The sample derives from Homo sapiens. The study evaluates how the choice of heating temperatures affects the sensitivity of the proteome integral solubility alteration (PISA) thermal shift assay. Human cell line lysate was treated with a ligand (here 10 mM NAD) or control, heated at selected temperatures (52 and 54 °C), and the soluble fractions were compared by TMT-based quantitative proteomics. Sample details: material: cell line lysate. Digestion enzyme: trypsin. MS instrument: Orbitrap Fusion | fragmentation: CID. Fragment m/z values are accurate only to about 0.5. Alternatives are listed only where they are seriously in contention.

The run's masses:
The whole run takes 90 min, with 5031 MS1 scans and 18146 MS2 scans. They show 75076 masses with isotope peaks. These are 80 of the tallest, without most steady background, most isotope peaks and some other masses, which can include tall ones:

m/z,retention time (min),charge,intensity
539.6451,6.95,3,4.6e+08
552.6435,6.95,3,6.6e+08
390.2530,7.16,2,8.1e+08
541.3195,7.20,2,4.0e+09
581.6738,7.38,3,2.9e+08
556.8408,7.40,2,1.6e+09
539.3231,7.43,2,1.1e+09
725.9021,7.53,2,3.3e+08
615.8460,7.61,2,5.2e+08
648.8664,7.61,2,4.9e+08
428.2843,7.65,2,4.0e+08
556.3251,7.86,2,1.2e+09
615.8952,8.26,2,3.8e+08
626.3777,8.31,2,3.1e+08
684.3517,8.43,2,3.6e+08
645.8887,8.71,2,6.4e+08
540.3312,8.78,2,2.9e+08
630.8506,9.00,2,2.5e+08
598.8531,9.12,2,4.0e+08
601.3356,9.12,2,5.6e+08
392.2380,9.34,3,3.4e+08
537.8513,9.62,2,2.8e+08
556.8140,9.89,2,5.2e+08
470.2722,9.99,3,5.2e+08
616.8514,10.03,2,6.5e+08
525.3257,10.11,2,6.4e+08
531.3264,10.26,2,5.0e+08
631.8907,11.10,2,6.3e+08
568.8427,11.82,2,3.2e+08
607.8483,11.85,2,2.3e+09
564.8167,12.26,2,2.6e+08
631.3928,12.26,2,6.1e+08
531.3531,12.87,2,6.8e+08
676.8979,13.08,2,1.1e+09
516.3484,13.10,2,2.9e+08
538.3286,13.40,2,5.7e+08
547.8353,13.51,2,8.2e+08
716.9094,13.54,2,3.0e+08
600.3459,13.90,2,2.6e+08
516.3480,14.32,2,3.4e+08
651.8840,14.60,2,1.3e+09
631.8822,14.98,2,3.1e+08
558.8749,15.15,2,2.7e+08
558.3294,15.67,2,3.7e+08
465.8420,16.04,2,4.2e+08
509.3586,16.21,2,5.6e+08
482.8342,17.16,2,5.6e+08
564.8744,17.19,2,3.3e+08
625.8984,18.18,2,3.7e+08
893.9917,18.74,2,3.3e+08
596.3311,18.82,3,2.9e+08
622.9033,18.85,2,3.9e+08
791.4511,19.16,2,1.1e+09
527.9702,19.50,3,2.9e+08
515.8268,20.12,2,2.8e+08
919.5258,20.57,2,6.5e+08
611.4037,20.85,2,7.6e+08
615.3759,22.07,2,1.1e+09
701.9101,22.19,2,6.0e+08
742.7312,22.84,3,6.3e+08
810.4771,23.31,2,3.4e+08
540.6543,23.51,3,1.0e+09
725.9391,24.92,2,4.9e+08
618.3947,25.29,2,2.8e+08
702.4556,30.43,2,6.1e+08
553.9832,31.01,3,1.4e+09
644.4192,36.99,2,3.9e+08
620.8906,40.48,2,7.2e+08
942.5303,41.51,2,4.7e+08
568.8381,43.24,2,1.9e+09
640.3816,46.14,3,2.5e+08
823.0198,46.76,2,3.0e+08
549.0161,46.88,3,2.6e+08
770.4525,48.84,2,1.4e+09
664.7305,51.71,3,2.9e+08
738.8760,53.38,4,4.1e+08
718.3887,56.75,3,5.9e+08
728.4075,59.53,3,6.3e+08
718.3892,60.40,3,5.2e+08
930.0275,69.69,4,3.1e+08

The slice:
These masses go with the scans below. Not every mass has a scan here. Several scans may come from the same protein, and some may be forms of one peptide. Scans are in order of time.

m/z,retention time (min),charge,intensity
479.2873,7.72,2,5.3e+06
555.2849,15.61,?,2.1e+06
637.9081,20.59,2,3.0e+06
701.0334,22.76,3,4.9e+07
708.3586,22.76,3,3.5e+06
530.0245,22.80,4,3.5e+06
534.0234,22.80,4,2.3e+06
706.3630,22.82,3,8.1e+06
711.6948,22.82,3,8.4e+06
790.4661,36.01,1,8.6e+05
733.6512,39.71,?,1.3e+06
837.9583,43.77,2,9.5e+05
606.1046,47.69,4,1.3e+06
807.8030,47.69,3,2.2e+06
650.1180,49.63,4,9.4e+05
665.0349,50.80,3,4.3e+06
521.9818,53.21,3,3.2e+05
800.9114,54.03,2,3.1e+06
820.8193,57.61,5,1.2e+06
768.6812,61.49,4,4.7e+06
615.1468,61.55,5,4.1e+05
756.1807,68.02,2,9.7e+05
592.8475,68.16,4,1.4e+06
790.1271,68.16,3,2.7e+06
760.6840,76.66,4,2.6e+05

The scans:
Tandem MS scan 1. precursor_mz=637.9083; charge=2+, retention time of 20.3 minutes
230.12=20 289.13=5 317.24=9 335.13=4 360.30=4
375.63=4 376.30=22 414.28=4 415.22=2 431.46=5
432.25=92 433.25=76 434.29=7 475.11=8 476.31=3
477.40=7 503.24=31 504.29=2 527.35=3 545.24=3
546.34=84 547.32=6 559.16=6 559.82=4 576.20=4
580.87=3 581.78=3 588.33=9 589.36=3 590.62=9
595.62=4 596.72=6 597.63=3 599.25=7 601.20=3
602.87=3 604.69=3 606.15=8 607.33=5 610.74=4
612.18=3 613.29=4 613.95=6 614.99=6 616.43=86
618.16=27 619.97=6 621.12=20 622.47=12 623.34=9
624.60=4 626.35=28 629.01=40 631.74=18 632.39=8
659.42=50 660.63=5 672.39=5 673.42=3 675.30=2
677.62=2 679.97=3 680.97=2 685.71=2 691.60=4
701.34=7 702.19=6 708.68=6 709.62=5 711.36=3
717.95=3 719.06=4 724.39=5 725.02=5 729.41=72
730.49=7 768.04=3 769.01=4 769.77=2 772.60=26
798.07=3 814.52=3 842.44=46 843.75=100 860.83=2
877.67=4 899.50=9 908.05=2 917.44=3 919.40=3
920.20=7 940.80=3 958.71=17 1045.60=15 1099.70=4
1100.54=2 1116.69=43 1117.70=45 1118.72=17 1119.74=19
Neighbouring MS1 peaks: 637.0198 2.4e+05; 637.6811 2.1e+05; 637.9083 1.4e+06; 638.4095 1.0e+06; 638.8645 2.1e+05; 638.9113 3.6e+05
Plausible peptides:
1. (+229.16)-SDALILGK(+229.16) (firm)
Protein: S-methyl-5'-thioadenosine phosphorylase (MTAP, Q13126)
Explained peaks:
843.75  y6
432.25  b2
616.43  b4
546.34  y3
729.41  b5
659.42  y4
842.44  b6
629.01  precursor-H2O 2+
503.24  b3
772.60  y5
376.30  y1
958.71  y7
588.33  a4
317.24  b1
899.50  b7
730.49  b5 isotope
547.32  y3 isotope
289.13  a1
414.28  b2-H2O
711.36  b5-H2O
504.29  b3 isotope

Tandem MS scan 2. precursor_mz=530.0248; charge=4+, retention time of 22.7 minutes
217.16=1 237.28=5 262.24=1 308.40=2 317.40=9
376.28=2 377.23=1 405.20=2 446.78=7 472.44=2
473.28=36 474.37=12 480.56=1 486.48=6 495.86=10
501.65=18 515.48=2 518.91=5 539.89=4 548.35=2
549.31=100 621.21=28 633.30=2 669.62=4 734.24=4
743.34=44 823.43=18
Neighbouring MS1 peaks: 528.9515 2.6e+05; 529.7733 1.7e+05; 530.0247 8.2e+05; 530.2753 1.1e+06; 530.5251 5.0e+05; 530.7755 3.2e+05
Plausible peptides:
1. (+229.16)-GVC(+57.02)HIPM(+15.99)AEPFC(+57.02)PK(+229.16) (good)
Protein: S-methyl-5'-thioadenosine phosphorylase (MTAP, Q13126)
Explained peaks:
743.34  b11 2+
473.28  y2
621.21  b9 2+
474.37  y2 isotope
317.40  y3 2+
237.28  y2 2+
669.62  b10 2+
376.28  y1
633.30  y3

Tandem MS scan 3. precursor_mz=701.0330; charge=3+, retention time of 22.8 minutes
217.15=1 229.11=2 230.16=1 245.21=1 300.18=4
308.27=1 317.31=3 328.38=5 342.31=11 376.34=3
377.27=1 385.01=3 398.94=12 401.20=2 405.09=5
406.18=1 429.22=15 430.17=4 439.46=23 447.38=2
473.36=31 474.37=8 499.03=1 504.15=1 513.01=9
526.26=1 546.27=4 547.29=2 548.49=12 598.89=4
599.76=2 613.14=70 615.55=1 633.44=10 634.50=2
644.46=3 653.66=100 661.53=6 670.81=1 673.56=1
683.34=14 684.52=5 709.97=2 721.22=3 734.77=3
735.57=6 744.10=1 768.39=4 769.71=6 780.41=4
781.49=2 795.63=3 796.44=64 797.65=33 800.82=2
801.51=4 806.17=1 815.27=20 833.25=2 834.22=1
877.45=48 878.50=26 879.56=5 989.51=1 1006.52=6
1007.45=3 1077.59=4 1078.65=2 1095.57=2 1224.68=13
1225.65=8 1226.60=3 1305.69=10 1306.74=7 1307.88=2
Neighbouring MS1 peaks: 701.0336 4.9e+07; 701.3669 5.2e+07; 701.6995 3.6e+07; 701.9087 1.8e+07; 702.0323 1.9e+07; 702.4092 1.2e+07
Against scan 2, this peptide measures about 15.99 Da lighter. Recurring here: that scan's y1, y2, y3 and y3 2+. Moved by the same mass, divided by the ion's charge: that scan's b9 2+ to 613.14, b10 2+ to 661.53.
Plausible peptides:
1. (+229.16)-GVC(+57.02)HIPMAEPFC(+57.02)PK(+229.16) (firm)
Protein: S-methyl-5'-thioadenosine phosphorylase (MTAP, Q13126)
Explained peaks:
653.66  y9 2+
613.14  b9 2+
796.44  b5
877.45  y5
473.36  y2
878.50  y5 isotope
439.46  y5 2+
815.27  b12 2+
683.34  b4
1224.68  b9
548.49  b8 2+
398.94  b5 2+
342.31  b4 2+
633.44  y3
1305.69  y9
513.01  b7 2+
474.37  y2 isotope
1225.65  b9 isotope
1306.74  y9 isotope
661.53  b10 2+
684.52  b4 isotope
780.41  y4
546.27  b3
644.46  y9-H2O 2+
317.31  y3 2+
376.34  y1
634.50  y3 isotope
781.49  y4 isotope
1095.57  b8
547.29  b3 isotope

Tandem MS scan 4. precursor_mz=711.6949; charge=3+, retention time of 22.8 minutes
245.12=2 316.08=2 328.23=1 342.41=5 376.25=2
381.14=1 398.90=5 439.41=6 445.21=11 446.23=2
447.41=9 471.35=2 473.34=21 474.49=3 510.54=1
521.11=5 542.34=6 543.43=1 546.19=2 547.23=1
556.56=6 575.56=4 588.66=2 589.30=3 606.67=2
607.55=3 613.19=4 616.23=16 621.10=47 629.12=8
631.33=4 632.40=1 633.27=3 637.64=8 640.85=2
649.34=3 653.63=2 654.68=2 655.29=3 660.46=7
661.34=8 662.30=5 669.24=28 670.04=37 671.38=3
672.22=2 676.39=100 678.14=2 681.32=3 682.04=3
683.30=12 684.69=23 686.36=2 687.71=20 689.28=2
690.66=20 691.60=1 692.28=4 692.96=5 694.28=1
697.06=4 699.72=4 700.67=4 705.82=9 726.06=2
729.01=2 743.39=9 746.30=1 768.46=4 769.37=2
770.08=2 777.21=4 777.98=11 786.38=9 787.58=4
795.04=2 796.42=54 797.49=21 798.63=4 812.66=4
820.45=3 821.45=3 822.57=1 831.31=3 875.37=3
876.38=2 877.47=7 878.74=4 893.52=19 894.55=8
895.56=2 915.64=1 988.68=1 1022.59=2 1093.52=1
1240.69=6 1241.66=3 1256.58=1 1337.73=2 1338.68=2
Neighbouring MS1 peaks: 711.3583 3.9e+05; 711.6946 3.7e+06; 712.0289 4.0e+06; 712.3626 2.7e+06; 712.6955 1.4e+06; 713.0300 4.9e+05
Compared with scan 3, this peptide measures about 31.99 Da heavier. Shared peaks include that scan's b3, b4, b5, y1, y2, y3 and y5. Moved by the same mass, divided by the ion's charge: scan 3's b9 to 1256.58, y9 2+ to 669.24.
Plausible peptides:
1. (+229.16)-GVC(+57.02)HIPM(+31.99)AEPFC(+57.02)PK(+229.16) (good)
Protein: S-methyl-5'-thioadenosine phosphorylase (MTAP, Q13126)
Explained peaks:
796.42  b5
621.10  y8 2+
669.24  y9 2+
797.49  b5 isotope
473.34  y2
893.52  b6
616.23  y3-NH3 or y13 3+
683.30  b4
447.41  b6 2+
705.82  precursor-H2O 3+
894.55  b6 isotope
877.47  y5
1240.69  y8
768.46  a5
474.49  y2 isotope
633.27  y3
1241.66  y8 isotope
376.25  y1
726.06  y10 2+
546.19  b3
1256.58  b9

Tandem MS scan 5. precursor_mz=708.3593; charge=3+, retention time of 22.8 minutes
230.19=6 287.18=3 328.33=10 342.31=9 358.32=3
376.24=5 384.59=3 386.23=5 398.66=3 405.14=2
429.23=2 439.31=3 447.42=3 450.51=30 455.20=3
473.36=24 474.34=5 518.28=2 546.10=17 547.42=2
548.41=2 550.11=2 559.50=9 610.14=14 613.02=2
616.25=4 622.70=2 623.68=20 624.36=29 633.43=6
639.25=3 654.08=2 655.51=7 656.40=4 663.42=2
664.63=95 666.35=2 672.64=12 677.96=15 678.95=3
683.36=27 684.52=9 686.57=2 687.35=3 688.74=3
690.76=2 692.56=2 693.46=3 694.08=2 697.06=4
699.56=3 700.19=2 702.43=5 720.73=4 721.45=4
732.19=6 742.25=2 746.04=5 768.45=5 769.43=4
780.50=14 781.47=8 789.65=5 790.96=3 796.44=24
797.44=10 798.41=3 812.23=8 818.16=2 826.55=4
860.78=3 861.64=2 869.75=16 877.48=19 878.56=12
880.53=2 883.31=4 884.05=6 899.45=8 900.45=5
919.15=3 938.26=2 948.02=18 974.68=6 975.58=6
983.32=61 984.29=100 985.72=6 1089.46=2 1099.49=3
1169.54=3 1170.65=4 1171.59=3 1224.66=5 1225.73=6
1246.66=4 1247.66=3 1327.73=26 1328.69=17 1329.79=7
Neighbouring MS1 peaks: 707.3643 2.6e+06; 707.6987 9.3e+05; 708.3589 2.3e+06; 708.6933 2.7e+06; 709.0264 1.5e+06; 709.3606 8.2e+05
Compared with scan 3, the neutral mass is about 21.98 Da heavier. Shared peaks include that scan's b4, b4 2+, b5, y1, y2, y3, y4 and y5. Shifted by that mass, divided by the ion's charge: scan 3's b9 to 1246.66, b9 2+ to 623.68, b10 2+ to 672.64, y9 to 1327.73, y9 2+ to 664.63.
Plausible peptides:
1. (+229.16)-GVC(+57.02)HIPMAEPFC(+57.02)PK(+229.16) and a sodium ion in place of a proton (+21.982 Da), position not fixed by the fragments (good)
Protein: S-methyl-5'-thioadenosine phosphorylase (MTAP, Q13126)
Explained peaks:
664.63  y9 2+
683.36  b4
1327.73  y9
473.36  y2
796.44  b5
623.68  b9 2+
877.48  y5
1328.69  y9 isotope
869.75  y12 2+
780.50  y4
878.56  y5 isotope
672.64  b10 2+
797.44  b5 isotope
342.31  b4 2+
684.52  b4 isotope
781.47  y4 isotope
633.43  y3
474.34  y2 isotope
386.23  b2
746.04  b11 2+
376.24  y1
1246.66  b9
1247.66  b9 isotope
287.18  b1
1099.49  y7
518.28  a3

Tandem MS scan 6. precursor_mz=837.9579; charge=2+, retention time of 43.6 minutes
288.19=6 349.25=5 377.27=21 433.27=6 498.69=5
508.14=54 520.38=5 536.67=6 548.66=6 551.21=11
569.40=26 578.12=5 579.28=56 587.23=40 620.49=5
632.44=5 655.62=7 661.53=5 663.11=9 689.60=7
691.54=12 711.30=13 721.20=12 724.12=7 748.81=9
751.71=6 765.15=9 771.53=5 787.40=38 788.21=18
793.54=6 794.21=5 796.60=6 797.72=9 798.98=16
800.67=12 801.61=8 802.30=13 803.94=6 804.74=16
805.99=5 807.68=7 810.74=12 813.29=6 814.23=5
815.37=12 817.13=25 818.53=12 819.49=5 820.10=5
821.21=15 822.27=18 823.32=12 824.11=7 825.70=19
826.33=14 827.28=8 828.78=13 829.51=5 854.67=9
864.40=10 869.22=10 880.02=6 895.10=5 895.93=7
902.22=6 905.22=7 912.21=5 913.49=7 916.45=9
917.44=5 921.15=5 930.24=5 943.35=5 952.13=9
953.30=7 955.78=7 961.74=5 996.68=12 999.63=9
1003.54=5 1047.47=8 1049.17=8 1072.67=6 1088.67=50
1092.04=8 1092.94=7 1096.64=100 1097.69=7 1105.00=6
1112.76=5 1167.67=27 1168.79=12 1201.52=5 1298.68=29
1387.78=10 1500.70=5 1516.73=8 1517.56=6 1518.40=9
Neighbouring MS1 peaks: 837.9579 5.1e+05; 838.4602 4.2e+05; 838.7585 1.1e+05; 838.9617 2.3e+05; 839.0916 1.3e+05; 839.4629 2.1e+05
Plausible peptides:
1. (+229.16)-FMAPPVTDLGELR (firm)
Protein: Oxygen-dependent coproporphyrinogen-III oxidase, mitochondrial (CPOX, P36551)
Explained peaks:
1096.64  y10
579.28  b3
508.14  b2
1088.67  b8
587.23  y5
1298.68  y12
1167.67  y11
569.40  y5-H2O
377.27  b1
828.78  precursor-H2O 2+
1168.79  y11 isotope
551.21  a3
1387.78  b11
999.63  y9
1097.69  y10 isotope
288.19  y2
1201.52  b9
349.25  a1
1500.70  b12

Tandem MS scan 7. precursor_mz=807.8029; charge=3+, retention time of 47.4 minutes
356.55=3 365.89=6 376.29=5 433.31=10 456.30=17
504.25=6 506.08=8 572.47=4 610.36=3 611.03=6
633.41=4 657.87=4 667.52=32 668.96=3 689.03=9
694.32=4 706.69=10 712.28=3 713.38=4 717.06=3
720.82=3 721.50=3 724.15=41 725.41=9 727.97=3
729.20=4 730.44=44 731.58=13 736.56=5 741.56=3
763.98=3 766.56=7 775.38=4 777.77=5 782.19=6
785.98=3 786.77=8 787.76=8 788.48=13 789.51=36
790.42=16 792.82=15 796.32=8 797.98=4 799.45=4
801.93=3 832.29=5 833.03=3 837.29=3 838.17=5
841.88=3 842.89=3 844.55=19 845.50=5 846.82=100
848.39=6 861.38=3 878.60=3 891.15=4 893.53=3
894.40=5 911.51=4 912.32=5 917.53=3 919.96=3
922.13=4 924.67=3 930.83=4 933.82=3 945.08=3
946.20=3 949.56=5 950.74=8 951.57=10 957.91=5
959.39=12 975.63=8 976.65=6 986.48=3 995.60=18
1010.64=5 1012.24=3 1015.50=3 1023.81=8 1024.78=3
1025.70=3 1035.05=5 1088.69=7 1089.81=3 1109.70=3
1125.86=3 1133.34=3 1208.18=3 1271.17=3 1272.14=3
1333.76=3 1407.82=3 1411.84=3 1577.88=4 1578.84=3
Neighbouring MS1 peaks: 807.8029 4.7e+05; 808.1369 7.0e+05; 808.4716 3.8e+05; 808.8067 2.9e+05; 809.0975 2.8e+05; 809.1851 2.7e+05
Plausible peptides:
1. (+229.16)-RIPAEDVPLLLMNPEAGK(+229.16) (firm)
Protein: DNA-directed RNA polymerase III subunit RPC1 (POLR3A, O14802)
Explained peaks:
846.82  b13 2+
730.44  y5
724.15  b11 2+
789.51  b12 2+
667.52  b4 or b10 2+
844.55  y6
456.30  b6 2+
731.58  y5 isotope
959.39  b15 2+
706.69  y11 2+
433.31  y2
1023.81  b17 2+
506.08  b7 2+
975.63  y7
1088.69  y8
976.65  y7 isotope
611.03  b9 2+
376.29  y1
1010.64  b7
845.50  y6 isotope
1577.88  b12
911.51  b6
633.41  y4
893.53  b6-H2O
1089.81  y8 isotope
1411.84  y11
1578.84  b12 isotope
1333.76  b10

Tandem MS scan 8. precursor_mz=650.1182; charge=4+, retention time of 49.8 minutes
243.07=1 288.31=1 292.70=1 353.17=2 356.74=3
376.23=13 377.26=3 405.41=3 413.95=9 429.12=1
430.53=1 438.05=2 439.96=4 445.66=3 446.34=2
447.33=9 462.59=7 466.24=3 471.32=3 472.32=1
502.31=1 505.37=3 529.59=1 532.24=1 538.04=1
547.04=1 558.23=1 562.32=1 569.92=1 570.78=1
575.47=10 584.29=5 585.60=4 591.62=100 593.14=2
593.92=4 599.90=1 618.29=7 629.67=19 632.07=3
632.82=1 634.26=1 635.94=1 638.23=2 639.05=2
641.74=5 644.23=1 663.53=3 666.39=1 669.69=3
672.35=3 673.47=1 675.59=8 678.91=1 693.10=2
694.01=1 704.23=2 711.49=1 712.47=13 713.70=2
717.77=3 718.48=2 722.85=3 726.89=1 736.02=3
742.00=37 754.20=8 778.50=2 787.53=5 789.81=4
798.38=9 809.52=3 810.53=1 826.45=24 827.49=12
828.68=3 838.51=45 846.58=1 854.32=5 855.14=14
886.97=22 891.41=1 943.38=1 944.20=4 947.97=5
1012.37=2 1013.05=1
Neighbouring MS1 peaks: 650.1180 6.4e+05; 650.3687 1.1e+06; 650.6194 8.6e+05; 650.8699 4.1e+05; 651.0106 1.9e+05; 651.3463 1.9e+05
Plausible peptides: not identified

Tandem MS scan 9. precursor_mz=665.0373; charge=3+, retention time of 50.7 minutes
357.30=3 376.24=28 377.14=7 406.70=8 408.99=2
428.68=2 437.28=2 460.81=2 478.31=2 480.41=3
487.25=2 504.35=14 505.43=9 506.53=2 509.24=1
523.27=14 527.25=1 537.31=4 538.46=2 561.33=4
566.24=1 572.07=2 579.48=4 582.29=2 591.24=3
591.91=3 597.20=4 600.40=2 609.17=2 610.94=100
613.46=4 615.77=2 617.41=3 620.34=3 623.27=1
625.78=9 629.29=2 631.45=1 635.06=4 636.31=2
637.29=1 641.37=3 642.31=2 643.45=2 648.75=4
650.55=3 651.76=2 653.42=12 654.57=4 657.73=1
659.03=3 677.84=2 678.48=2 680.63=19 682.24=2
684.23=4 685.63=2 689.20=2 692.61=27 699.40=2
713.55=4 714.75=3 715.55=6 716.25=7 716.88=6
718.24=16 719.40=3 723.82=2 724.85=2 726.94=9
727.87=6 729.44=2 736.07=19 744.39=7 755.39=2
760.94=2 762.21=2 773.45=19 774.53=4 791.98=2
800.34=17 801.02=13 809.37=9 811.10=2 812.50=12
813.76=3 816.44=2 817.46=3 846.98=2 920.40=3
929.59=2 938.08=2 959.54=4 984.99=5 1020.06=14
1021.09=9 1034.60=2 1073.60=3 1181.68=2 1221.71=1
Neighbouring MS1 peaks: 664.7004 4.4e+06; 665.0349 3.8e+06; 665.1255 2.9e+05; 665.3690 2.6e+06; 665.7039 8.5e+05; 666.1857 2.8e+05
Plausible peptides:
1. (+229.16)-GGQQLVFNFYSFK(+229.16) (good)
Protein: Ankyrin-3 (ANK3, Q12955)
Explained peaks:
610.94  b9 2+
376.24  y1
692.61  b10 2+
736.07  b11 2+
773.45  y4
800.34  b12-H2O 2+
523.27  y2
812.50  b6
809.37  b12 2+
726.94  b11-H2O 2+
377.14  y1 isotope
537.31  b8 2+
713.55  b5
774.53  y4 isotope
959.54  b7
480.41  b7 2+
920.40  y5
1073.60  b8
755.39  y4-H2O
600.40  b4

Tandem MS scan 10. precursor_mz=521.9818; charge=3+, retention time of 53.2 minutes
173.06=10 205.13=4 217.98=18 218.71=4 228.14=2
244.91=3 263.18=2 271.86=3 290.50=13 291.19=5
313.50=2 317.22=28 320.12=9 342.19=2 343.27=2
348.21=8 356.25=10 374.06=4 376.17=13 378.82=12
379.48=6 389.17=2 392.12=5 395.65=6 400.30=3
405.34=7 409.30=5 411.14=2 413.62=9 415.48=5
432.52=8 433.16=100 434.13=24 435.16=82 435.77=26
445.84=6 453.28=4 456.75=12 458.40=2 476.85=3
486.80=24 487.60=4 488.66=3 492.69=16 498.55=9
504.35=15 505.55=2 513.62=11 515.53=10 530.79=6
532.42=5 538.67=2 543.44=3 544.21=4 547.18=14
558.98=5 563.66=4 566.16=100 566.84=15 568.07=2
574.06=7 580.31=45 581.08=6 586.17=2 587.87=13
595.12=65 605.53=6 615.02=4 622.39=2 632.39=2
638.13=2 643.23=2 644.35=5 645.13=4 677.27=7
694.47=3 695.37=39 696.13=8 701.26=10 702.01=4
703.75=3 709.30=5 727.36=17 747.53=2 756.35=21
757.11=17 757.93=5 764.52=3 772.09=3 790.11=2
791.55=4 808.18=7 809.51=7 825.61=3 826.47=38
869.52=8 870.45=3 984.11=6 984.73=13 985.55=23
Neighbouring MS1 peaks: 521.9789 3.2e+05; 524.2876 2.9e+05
Plausible peptides:
1. (+229.16)-AGVWLIDFGK(+229.16) (firm)
Protein: Inositol-trisphosphate 3-kinase A (ITPKA, P23677)
Explained peaks:
566.16  b8 2+
433.16  y2
435.16  b6 2+
595.12  b9 2+
580.31  y3
695.37  y4
434.13  y2 isotope
756.35  b5
492.69  b7 2+
376.17  y1
378.82  b5 2+
348.21  y4 2+
869.52  b6
677.27  y4-H2O
870.45  b6 isotope
643.23  b4
632.39  y9 2+

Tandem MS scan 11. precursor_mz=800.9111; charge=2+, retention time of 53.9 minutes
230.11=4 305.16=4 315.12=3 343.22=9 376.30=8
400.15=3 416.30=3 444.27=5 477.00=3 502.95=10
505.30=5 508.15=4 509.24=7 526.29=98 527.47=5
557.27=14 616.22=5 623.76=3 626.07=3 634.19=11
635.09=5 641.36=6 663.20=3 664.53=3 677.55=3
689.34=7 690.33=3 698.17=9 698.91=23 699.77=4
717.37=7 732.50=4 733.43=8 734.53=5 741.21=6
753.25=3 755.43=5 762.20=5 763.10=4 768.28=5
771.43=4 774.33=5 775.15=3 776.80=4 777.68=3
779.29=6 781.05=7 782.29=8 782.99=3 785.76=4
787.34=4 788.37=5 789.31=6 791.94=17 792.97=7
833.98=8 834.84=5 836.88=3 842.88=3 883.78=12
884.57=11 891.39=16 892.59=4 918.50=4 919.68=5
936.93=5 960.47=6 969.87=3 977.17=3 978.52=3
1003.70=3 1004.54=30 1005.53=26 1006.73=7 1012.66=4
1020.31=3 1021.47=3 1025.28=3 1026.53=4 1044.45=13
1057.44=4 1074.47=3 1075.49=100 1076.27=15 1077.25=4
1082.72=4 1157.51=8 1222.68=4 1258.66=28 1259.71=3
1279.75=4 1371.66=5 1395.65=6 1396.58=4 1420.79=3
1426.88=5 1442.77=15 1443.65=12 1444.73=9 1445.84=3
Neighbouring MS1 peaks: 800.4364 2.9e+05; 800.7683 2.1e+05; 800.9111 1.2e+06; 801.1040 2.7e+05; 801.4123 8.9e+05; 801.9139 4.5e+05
Plausible peptides:
1. (+229.16)-LTIC(+57.02)GWDFGFR (firm)
Protein: Hepatocyte growth factor receptor (MET, P08581)
Explained peaks:
1075.49  b7
526.29  y4
1258.66  y10
791.94  precursor-H2O 2+
557.27  b3
1044.45  y8
343.22  b1
1157.51  y9
509.24  y4-NH3
717.37  b4
689.34  a4
960.47  b6
641.36  y5
444.27  b2
527.47  y4 isotope
1279.75  b9
1222.68  b8
1057.44  b7-H2O
305.16  y2-NH3
1026.53  y8-H2O
1259.71  y10 isotope
416.30  a2

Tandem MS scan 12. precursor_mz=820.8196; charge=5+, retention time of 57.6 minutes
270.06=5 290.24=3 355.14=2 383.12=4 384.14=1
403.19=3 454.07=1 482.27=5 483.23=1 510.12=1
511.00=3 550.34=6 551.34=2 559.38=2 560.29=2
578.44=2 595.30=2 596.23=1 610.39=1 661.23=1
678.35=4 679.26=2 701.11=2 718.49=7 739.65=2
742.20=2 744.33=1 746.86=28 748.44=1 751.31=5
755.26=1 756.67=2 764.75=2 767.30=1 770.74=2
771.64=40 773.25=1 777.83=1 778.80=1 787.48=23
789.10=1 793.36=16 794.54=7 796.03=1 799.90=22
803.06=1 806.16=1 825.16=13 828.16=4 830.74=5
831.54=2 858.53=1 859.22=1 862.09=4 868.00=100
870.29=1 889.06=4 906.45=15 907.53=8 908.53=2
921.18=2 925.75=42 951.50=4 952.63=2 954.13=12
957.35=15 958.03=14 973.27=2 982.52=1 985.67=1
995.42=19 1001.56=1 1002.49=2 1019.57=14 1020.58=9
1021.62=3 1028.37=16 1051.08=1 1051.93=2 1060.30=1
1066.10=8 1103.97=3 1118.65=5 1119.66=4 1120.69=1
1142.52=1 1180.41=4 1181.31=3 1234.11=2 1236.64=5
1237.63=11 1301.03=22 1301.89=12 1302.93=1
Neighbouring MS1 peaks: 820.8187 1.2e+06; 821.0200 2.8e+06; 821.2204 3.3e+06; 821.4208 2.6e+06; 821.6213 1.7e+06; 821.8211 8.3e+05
Plausible peptides:
1. (+229.16)-EEGC(+57.02)THVIVTTAC(+57.02)GSLREEIQPGDIVIIDQFIDR (firm)
Protein: S-methyl-5'-thioadenosine phosphorylase (MTAP, Q13126)
Explained peaks:
787.48  b19 3+
1301.03  b21 2+
793.36  y6
906.45  y7
957.35  b24 3+
1019.57  y8
825.16  b20 3+
1237.63  b9-NH3
1020.58  y8 isotope
907.53  y7 isotope
794.54  y6 isotope
550.34  y4
1118.65  y9
1119.66  y9 isotope
290.24  y2
403.19  y3
551.34  y4 isotope

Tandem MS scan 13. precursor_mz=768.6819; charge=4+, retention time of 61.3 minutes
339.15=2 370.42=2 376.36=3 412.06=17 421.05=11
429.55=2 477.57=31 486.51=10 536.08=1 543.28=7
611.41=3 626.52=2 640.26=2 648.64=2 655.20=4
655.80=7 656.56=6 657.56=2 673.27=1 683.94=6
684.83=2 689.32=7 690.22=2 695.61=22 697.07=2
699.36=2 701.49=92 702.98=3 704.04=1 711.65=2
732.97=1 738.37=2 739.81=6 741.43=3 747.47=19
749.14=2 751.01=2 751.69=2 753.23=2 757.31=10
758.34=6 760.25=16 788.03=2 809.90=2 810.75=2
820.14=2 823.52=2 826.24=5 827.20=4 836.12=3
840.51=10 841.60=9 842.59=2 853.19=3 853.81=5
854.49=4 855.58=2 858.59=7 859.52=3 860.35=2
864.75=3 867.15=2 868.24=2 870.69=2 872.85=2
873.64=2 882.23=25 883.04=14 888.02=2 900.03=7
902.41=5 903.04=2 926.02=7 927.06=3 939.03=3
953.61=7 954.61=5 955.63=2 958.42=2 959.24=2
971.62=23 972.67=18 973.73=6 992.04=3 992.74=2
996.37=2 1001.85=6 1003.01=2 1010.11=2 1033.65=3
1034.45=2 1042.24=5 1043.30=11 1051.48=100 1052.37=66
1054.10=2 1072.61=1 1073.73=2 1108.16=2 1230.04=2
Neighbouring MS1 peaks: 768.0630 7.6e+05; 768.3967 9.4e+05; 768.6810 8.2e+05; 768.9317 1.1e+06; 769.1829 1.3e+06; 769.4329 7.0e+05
Plausible peptides:
1. (+229.16)-SLLLTTIPQIGSTEW(+31.99)SETLHNLK(+229.16) (good)
Protein: S-methyl-5'-thioadenosine phosphorylase (MTAP, Q13126)
Explained peaks:
1051.48  y16 2+
701.49  y16 3+
477.57  y6 2+ or b7-H2O 2+
882.23  y13 2+
971.62  b7
412.06  b2-H2O
486.51  b7 2+
757.31  b5
840.51  b6-H2O
858.59  b6
543.28  b3
953.61  b7-H2O
758.34  b5 isotope
683.94  b11 2+
859.52  b6 isotope
376.36  y1

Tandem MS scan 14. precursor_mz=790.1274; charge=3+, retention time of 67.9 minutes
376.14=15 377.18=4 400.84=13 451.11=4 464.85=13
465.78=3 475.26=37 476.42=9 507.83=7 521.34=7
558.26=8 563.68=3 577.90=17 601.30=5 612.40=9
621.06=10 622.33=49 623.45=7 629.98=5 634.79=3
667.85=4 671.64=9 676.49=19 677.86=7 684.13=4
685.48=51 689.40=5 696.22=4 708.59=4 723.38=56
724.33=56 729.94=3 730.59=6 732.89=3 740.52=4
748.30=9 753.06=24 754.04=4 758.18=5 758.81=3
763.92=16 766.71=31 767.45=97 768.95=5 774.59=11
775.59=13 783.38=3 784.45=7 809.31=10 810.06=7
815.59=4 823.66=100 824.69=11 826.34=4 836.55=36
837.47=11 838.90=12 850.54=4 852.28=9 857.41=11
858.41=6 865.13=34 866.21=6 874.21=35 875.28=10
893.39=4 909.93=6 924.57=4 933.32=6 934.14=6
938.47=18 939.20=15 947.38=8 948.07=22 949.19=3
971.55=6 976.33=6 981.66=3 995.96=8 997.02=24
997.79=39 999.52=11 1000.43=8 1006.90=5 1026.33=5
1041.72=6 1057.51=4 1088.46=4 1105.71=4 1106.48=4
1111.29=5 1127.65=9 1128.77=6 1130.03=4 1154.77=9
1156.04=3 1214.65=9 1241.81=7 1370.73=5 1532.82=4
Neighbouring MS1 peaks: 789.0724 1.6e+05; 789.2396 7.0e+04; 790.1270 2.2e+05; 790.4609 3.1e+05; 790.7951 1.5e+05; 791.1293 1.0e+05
Plausible peptides:
1. (+229.16)-GRDLEQILSQYITFVK(+229.16) (firm)
Protein: Uridine-cytidine kinase 2 (UCK2, Q9BZX2)
Explained peaks:
823.66  b12 2+
723.38  y4
685.48  b10 2+
622.33  y3
475.26  y2
836.55  y5
874.21  b13 2+
865.13  b13-H2O 2+
766.71  b11 2+
997.02  b15 2+
676.49  b10-H2O 2+
938.47  b14-H2O 2+
577.90  b8 2+
376.14  y1
400.84  b5 2+
464.85  b6 2+
999.52  y6
837.47  y5 isotope
612.40  b9-H2O 2+
476.42  y2 isotope
1127.65  y7
1214.65  y8
558.26  b3
1000.43  y6 isotope
623.45  y3 isotope
1128.77  y7 isotope
377.18  y1 isotope
1532.82  b11
783.38  b5-NH3

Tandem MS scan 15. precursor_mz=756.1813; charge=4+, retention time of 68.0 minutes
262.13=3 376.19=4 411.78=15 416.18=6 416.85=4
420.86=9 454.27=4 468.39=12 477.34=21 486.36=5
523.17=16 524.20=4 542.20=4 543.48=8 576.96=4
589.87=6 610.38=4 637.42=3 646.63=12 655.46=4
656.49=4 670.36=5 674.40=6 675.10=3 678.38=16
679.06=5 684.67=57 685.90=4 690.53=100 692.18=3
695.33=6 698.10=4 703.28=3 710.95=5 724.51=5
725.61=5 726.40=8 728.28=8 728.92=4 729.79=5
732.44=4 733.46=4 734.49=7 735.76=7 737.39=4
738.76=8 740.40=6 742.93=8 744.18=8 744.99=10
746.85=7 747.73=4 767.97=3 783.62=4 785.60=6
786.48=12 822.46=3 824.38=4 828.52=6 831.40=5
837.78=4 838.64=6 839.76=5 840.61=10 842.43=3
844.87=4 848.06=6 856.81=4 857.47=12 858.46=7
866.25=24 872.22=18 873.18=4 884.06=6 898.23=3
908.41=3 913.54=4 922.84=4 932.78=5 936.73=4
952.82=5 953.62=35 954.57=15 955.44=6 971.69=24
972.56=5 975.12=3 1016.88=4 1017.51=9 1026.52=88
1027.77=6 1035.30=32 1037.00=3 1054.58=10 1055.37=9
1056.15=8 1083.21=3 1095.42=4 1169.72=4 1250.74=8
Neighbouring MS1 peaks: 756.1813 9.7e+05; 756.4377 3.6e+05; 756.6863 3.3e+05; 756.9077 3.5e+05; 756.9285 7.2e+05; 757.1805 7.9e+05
Relative to scan 13, the neutral mass is about 50.00 Da lighter. Recurring here: that scan's b3, b7 and y1. Moved by the same mass, divided by the ion's charge: that scan's y16 2+ to 1026.52.
Plausible peptides:
1. (+229.16)-SLLLTTIPQIGSTEWS(-18.01)ETLHNLK(+229.16) (tentative)
2. (+229.16)-SLLLTTIPQIGSTEWSET(-18.01)LHNLK(+229.16) (speculative)
3. (+229.16)-SLLLTTIPQIGSTEWSE(-18.01)TLHNLK(+229.16) (speculative)
Same sequence; the site is what is uncertain.
Protein: S-methyl-5'-thioadenosine phosphorylase (MTAP, Q13126), if the peptide is right
Explained peaks for the leading candidate:
1026.52  y16 2+
953.62  b7-H2O
971.69  b7
840.61  b6-H2O
1017.51  y16-NH3 2+ or y16-H2O 2+
543.48  b3
828.52  y12 2+
740.40  y4
972.56  b7 isotope
913.54  y14 2+
376.19  y1

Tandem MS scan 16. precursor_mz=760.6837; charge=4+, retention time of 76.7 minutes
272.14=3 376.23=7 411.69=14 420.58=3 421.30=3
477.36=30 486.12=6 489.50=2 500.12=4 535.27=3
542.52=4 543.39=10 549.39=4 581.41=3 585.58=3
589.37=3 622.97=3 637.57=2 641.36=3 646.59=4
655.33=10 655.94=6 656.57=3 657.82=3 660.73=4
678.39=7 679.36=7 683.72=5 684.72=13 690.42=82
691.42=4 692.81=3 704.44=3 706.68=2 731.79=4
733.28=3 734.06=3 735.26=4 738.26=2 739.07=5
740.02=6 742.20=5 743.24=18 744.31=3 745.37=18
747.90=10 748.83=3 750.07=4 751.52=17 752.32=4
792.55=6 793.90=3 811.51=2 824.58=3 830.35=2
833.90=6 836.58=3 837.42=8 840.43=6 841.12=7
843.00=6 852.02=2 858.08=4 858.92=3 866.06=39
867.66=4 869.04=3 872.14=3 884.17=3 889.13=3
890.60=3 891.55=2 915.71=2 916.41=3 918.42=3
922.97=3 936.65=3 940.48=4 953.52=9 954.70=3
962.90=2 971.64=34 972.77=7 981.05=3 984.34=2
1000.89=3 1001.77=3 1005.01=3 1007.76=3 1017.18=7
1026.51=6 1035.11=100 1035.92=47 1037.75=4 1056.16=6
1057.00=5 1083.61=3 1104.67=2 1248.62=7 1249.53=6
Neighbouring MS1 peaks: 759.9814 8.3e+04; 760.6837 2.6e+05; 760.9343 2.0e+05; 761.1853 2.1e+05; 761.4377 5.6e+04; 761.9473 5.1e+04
Compared with scan 13, this peptide measures about 31.99 Da lighter. The peaks in common include scan 13's b3, b7 and y1. Shifted by that mass, divided by the ion's charge: that scan's y13 2+ to 866.06, y16 2+ to 1035.11, y16 3+ to 690.42.
Plausible peptides:
1. (+229.16)-SLLLTTIPQIGSTEWSETLHNLK(+229.16) (firm)
Protein: S-methyl-5'-thioadenosine phosphorylase (MTAP, Q13126)
Explained peaks:
1035.11  y16 2+
690.42  y16 3+
866.06  y13 2+
971.64  b7
743.24  y10 2+
655.33  b10 2+
543.39  b3
953.52  b7-H2O
837.42  y12 2+
972.77  b7 isotope
376.23  y1
1083.61  y7
489.50  y2

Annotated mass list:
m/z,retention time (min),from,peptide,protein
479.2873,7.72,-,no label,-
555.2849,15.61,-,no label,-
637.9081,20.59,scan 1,(+229.16)-SDALILGK(+229.16),MTAP
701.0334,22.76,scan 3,(+229.16)-GVC(+57.02)HIPMAEPFC(+57.02)PK(+229.16),MTAP
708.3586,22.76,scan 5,(+229.16)-GVC(+57.02)HIPMAEPFC(+57.02)PK(+229.16) with a sodium ion in place of a proton (+21.982 Da) (unlocalised),MTAP
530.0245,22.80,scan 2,(+229.16)-GVC(+57.02)HIPM(+15.99)AEPFC(+57.02)PK(+229.16),MTAP
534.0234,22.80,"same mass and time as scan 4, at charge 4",(+229.16)-GVC(+57.02)HIPM(+31.99)AEPFC(+57.02)PK(+229.16),MTAP
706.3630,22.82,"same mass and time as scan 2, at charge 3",(+229.16)-GVC(+57.02)HIPM(+15.99)AEPFC(+57.02)PK(+229.16),MTAP
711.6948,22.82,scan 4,(+229.16)-GVC(+57.02)HIPM(+31.99)AEPFC(+57.02)PK(+229.16),MTAP
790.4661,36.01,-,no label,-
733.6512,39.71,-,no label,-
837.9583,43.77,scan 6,(+229.16)-FMAPPVTDLGELR,CPOX
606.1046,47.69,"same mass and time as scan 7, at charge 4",(+229.16)-RIPAEDVPLLLMNPEAGK(+229.16),POLR3A
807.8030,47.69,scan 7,(+229.16)-RIPAEDVPLLLMNPEAGK(+229.16),POLR3A
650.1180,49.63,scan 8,no label,-
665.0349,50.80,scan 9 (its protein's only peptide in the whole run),(+229.16)-GGQQLVFNFYSFK(+229.16),ANK3 (rests on one peptide)
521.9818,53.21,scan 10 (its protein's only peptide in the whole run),(+229.16)-AGVWLIDFGK(+229.16),ITPKA (rests on one peptide)
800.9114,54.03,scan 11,(+229.16)-LTIC(+57.02)GWDFGFR,MET
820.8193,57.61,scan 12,(+229.16)-EEGC(+57.02)THVIVTTAC(+57.02)GSLREEIQPGDIVIIDQFIDR,MTAP
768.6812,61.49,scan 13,(+229.16)-SLLLTTIPQIGSTEW(+31.99)SETLHNLK(+229.16),MTAP
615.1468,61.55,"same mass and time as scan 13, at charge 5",(+229.16)-SLLLTTIPQIGSTEW(+31.99)SETLHNLK(+229.16),MTAP
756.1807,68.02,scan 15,(+229.16)-SLLLTTIPQIGSTEWS(-18.01)ETLHNLK(+229.16) (uncertain),"MTAP, if the peptide is right"
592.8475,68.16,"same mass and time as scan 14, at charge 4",(+229.16)-GRDLEQILSQYITFVK(+229.16),UCK2
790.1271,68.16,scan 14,(+229.16)-GRDLEQILSQYITFVK(+229.16),UCK2
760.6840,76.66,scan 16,(+229.16)-SLLLTTIPQIGSTEWSETLHNLK(+229.16),MTAP

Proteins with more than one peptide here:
- Scans 1, 2, 3, 4, 5, 12, 13 and 16: 4 peptides of S-methyl-5'-thioadenosine phosphorylase (MTAP, Q13126). These scans cover residues 42-49, 83-116, 134-147 and 249-271 of its 283 residues. Scan 15 may belong here too.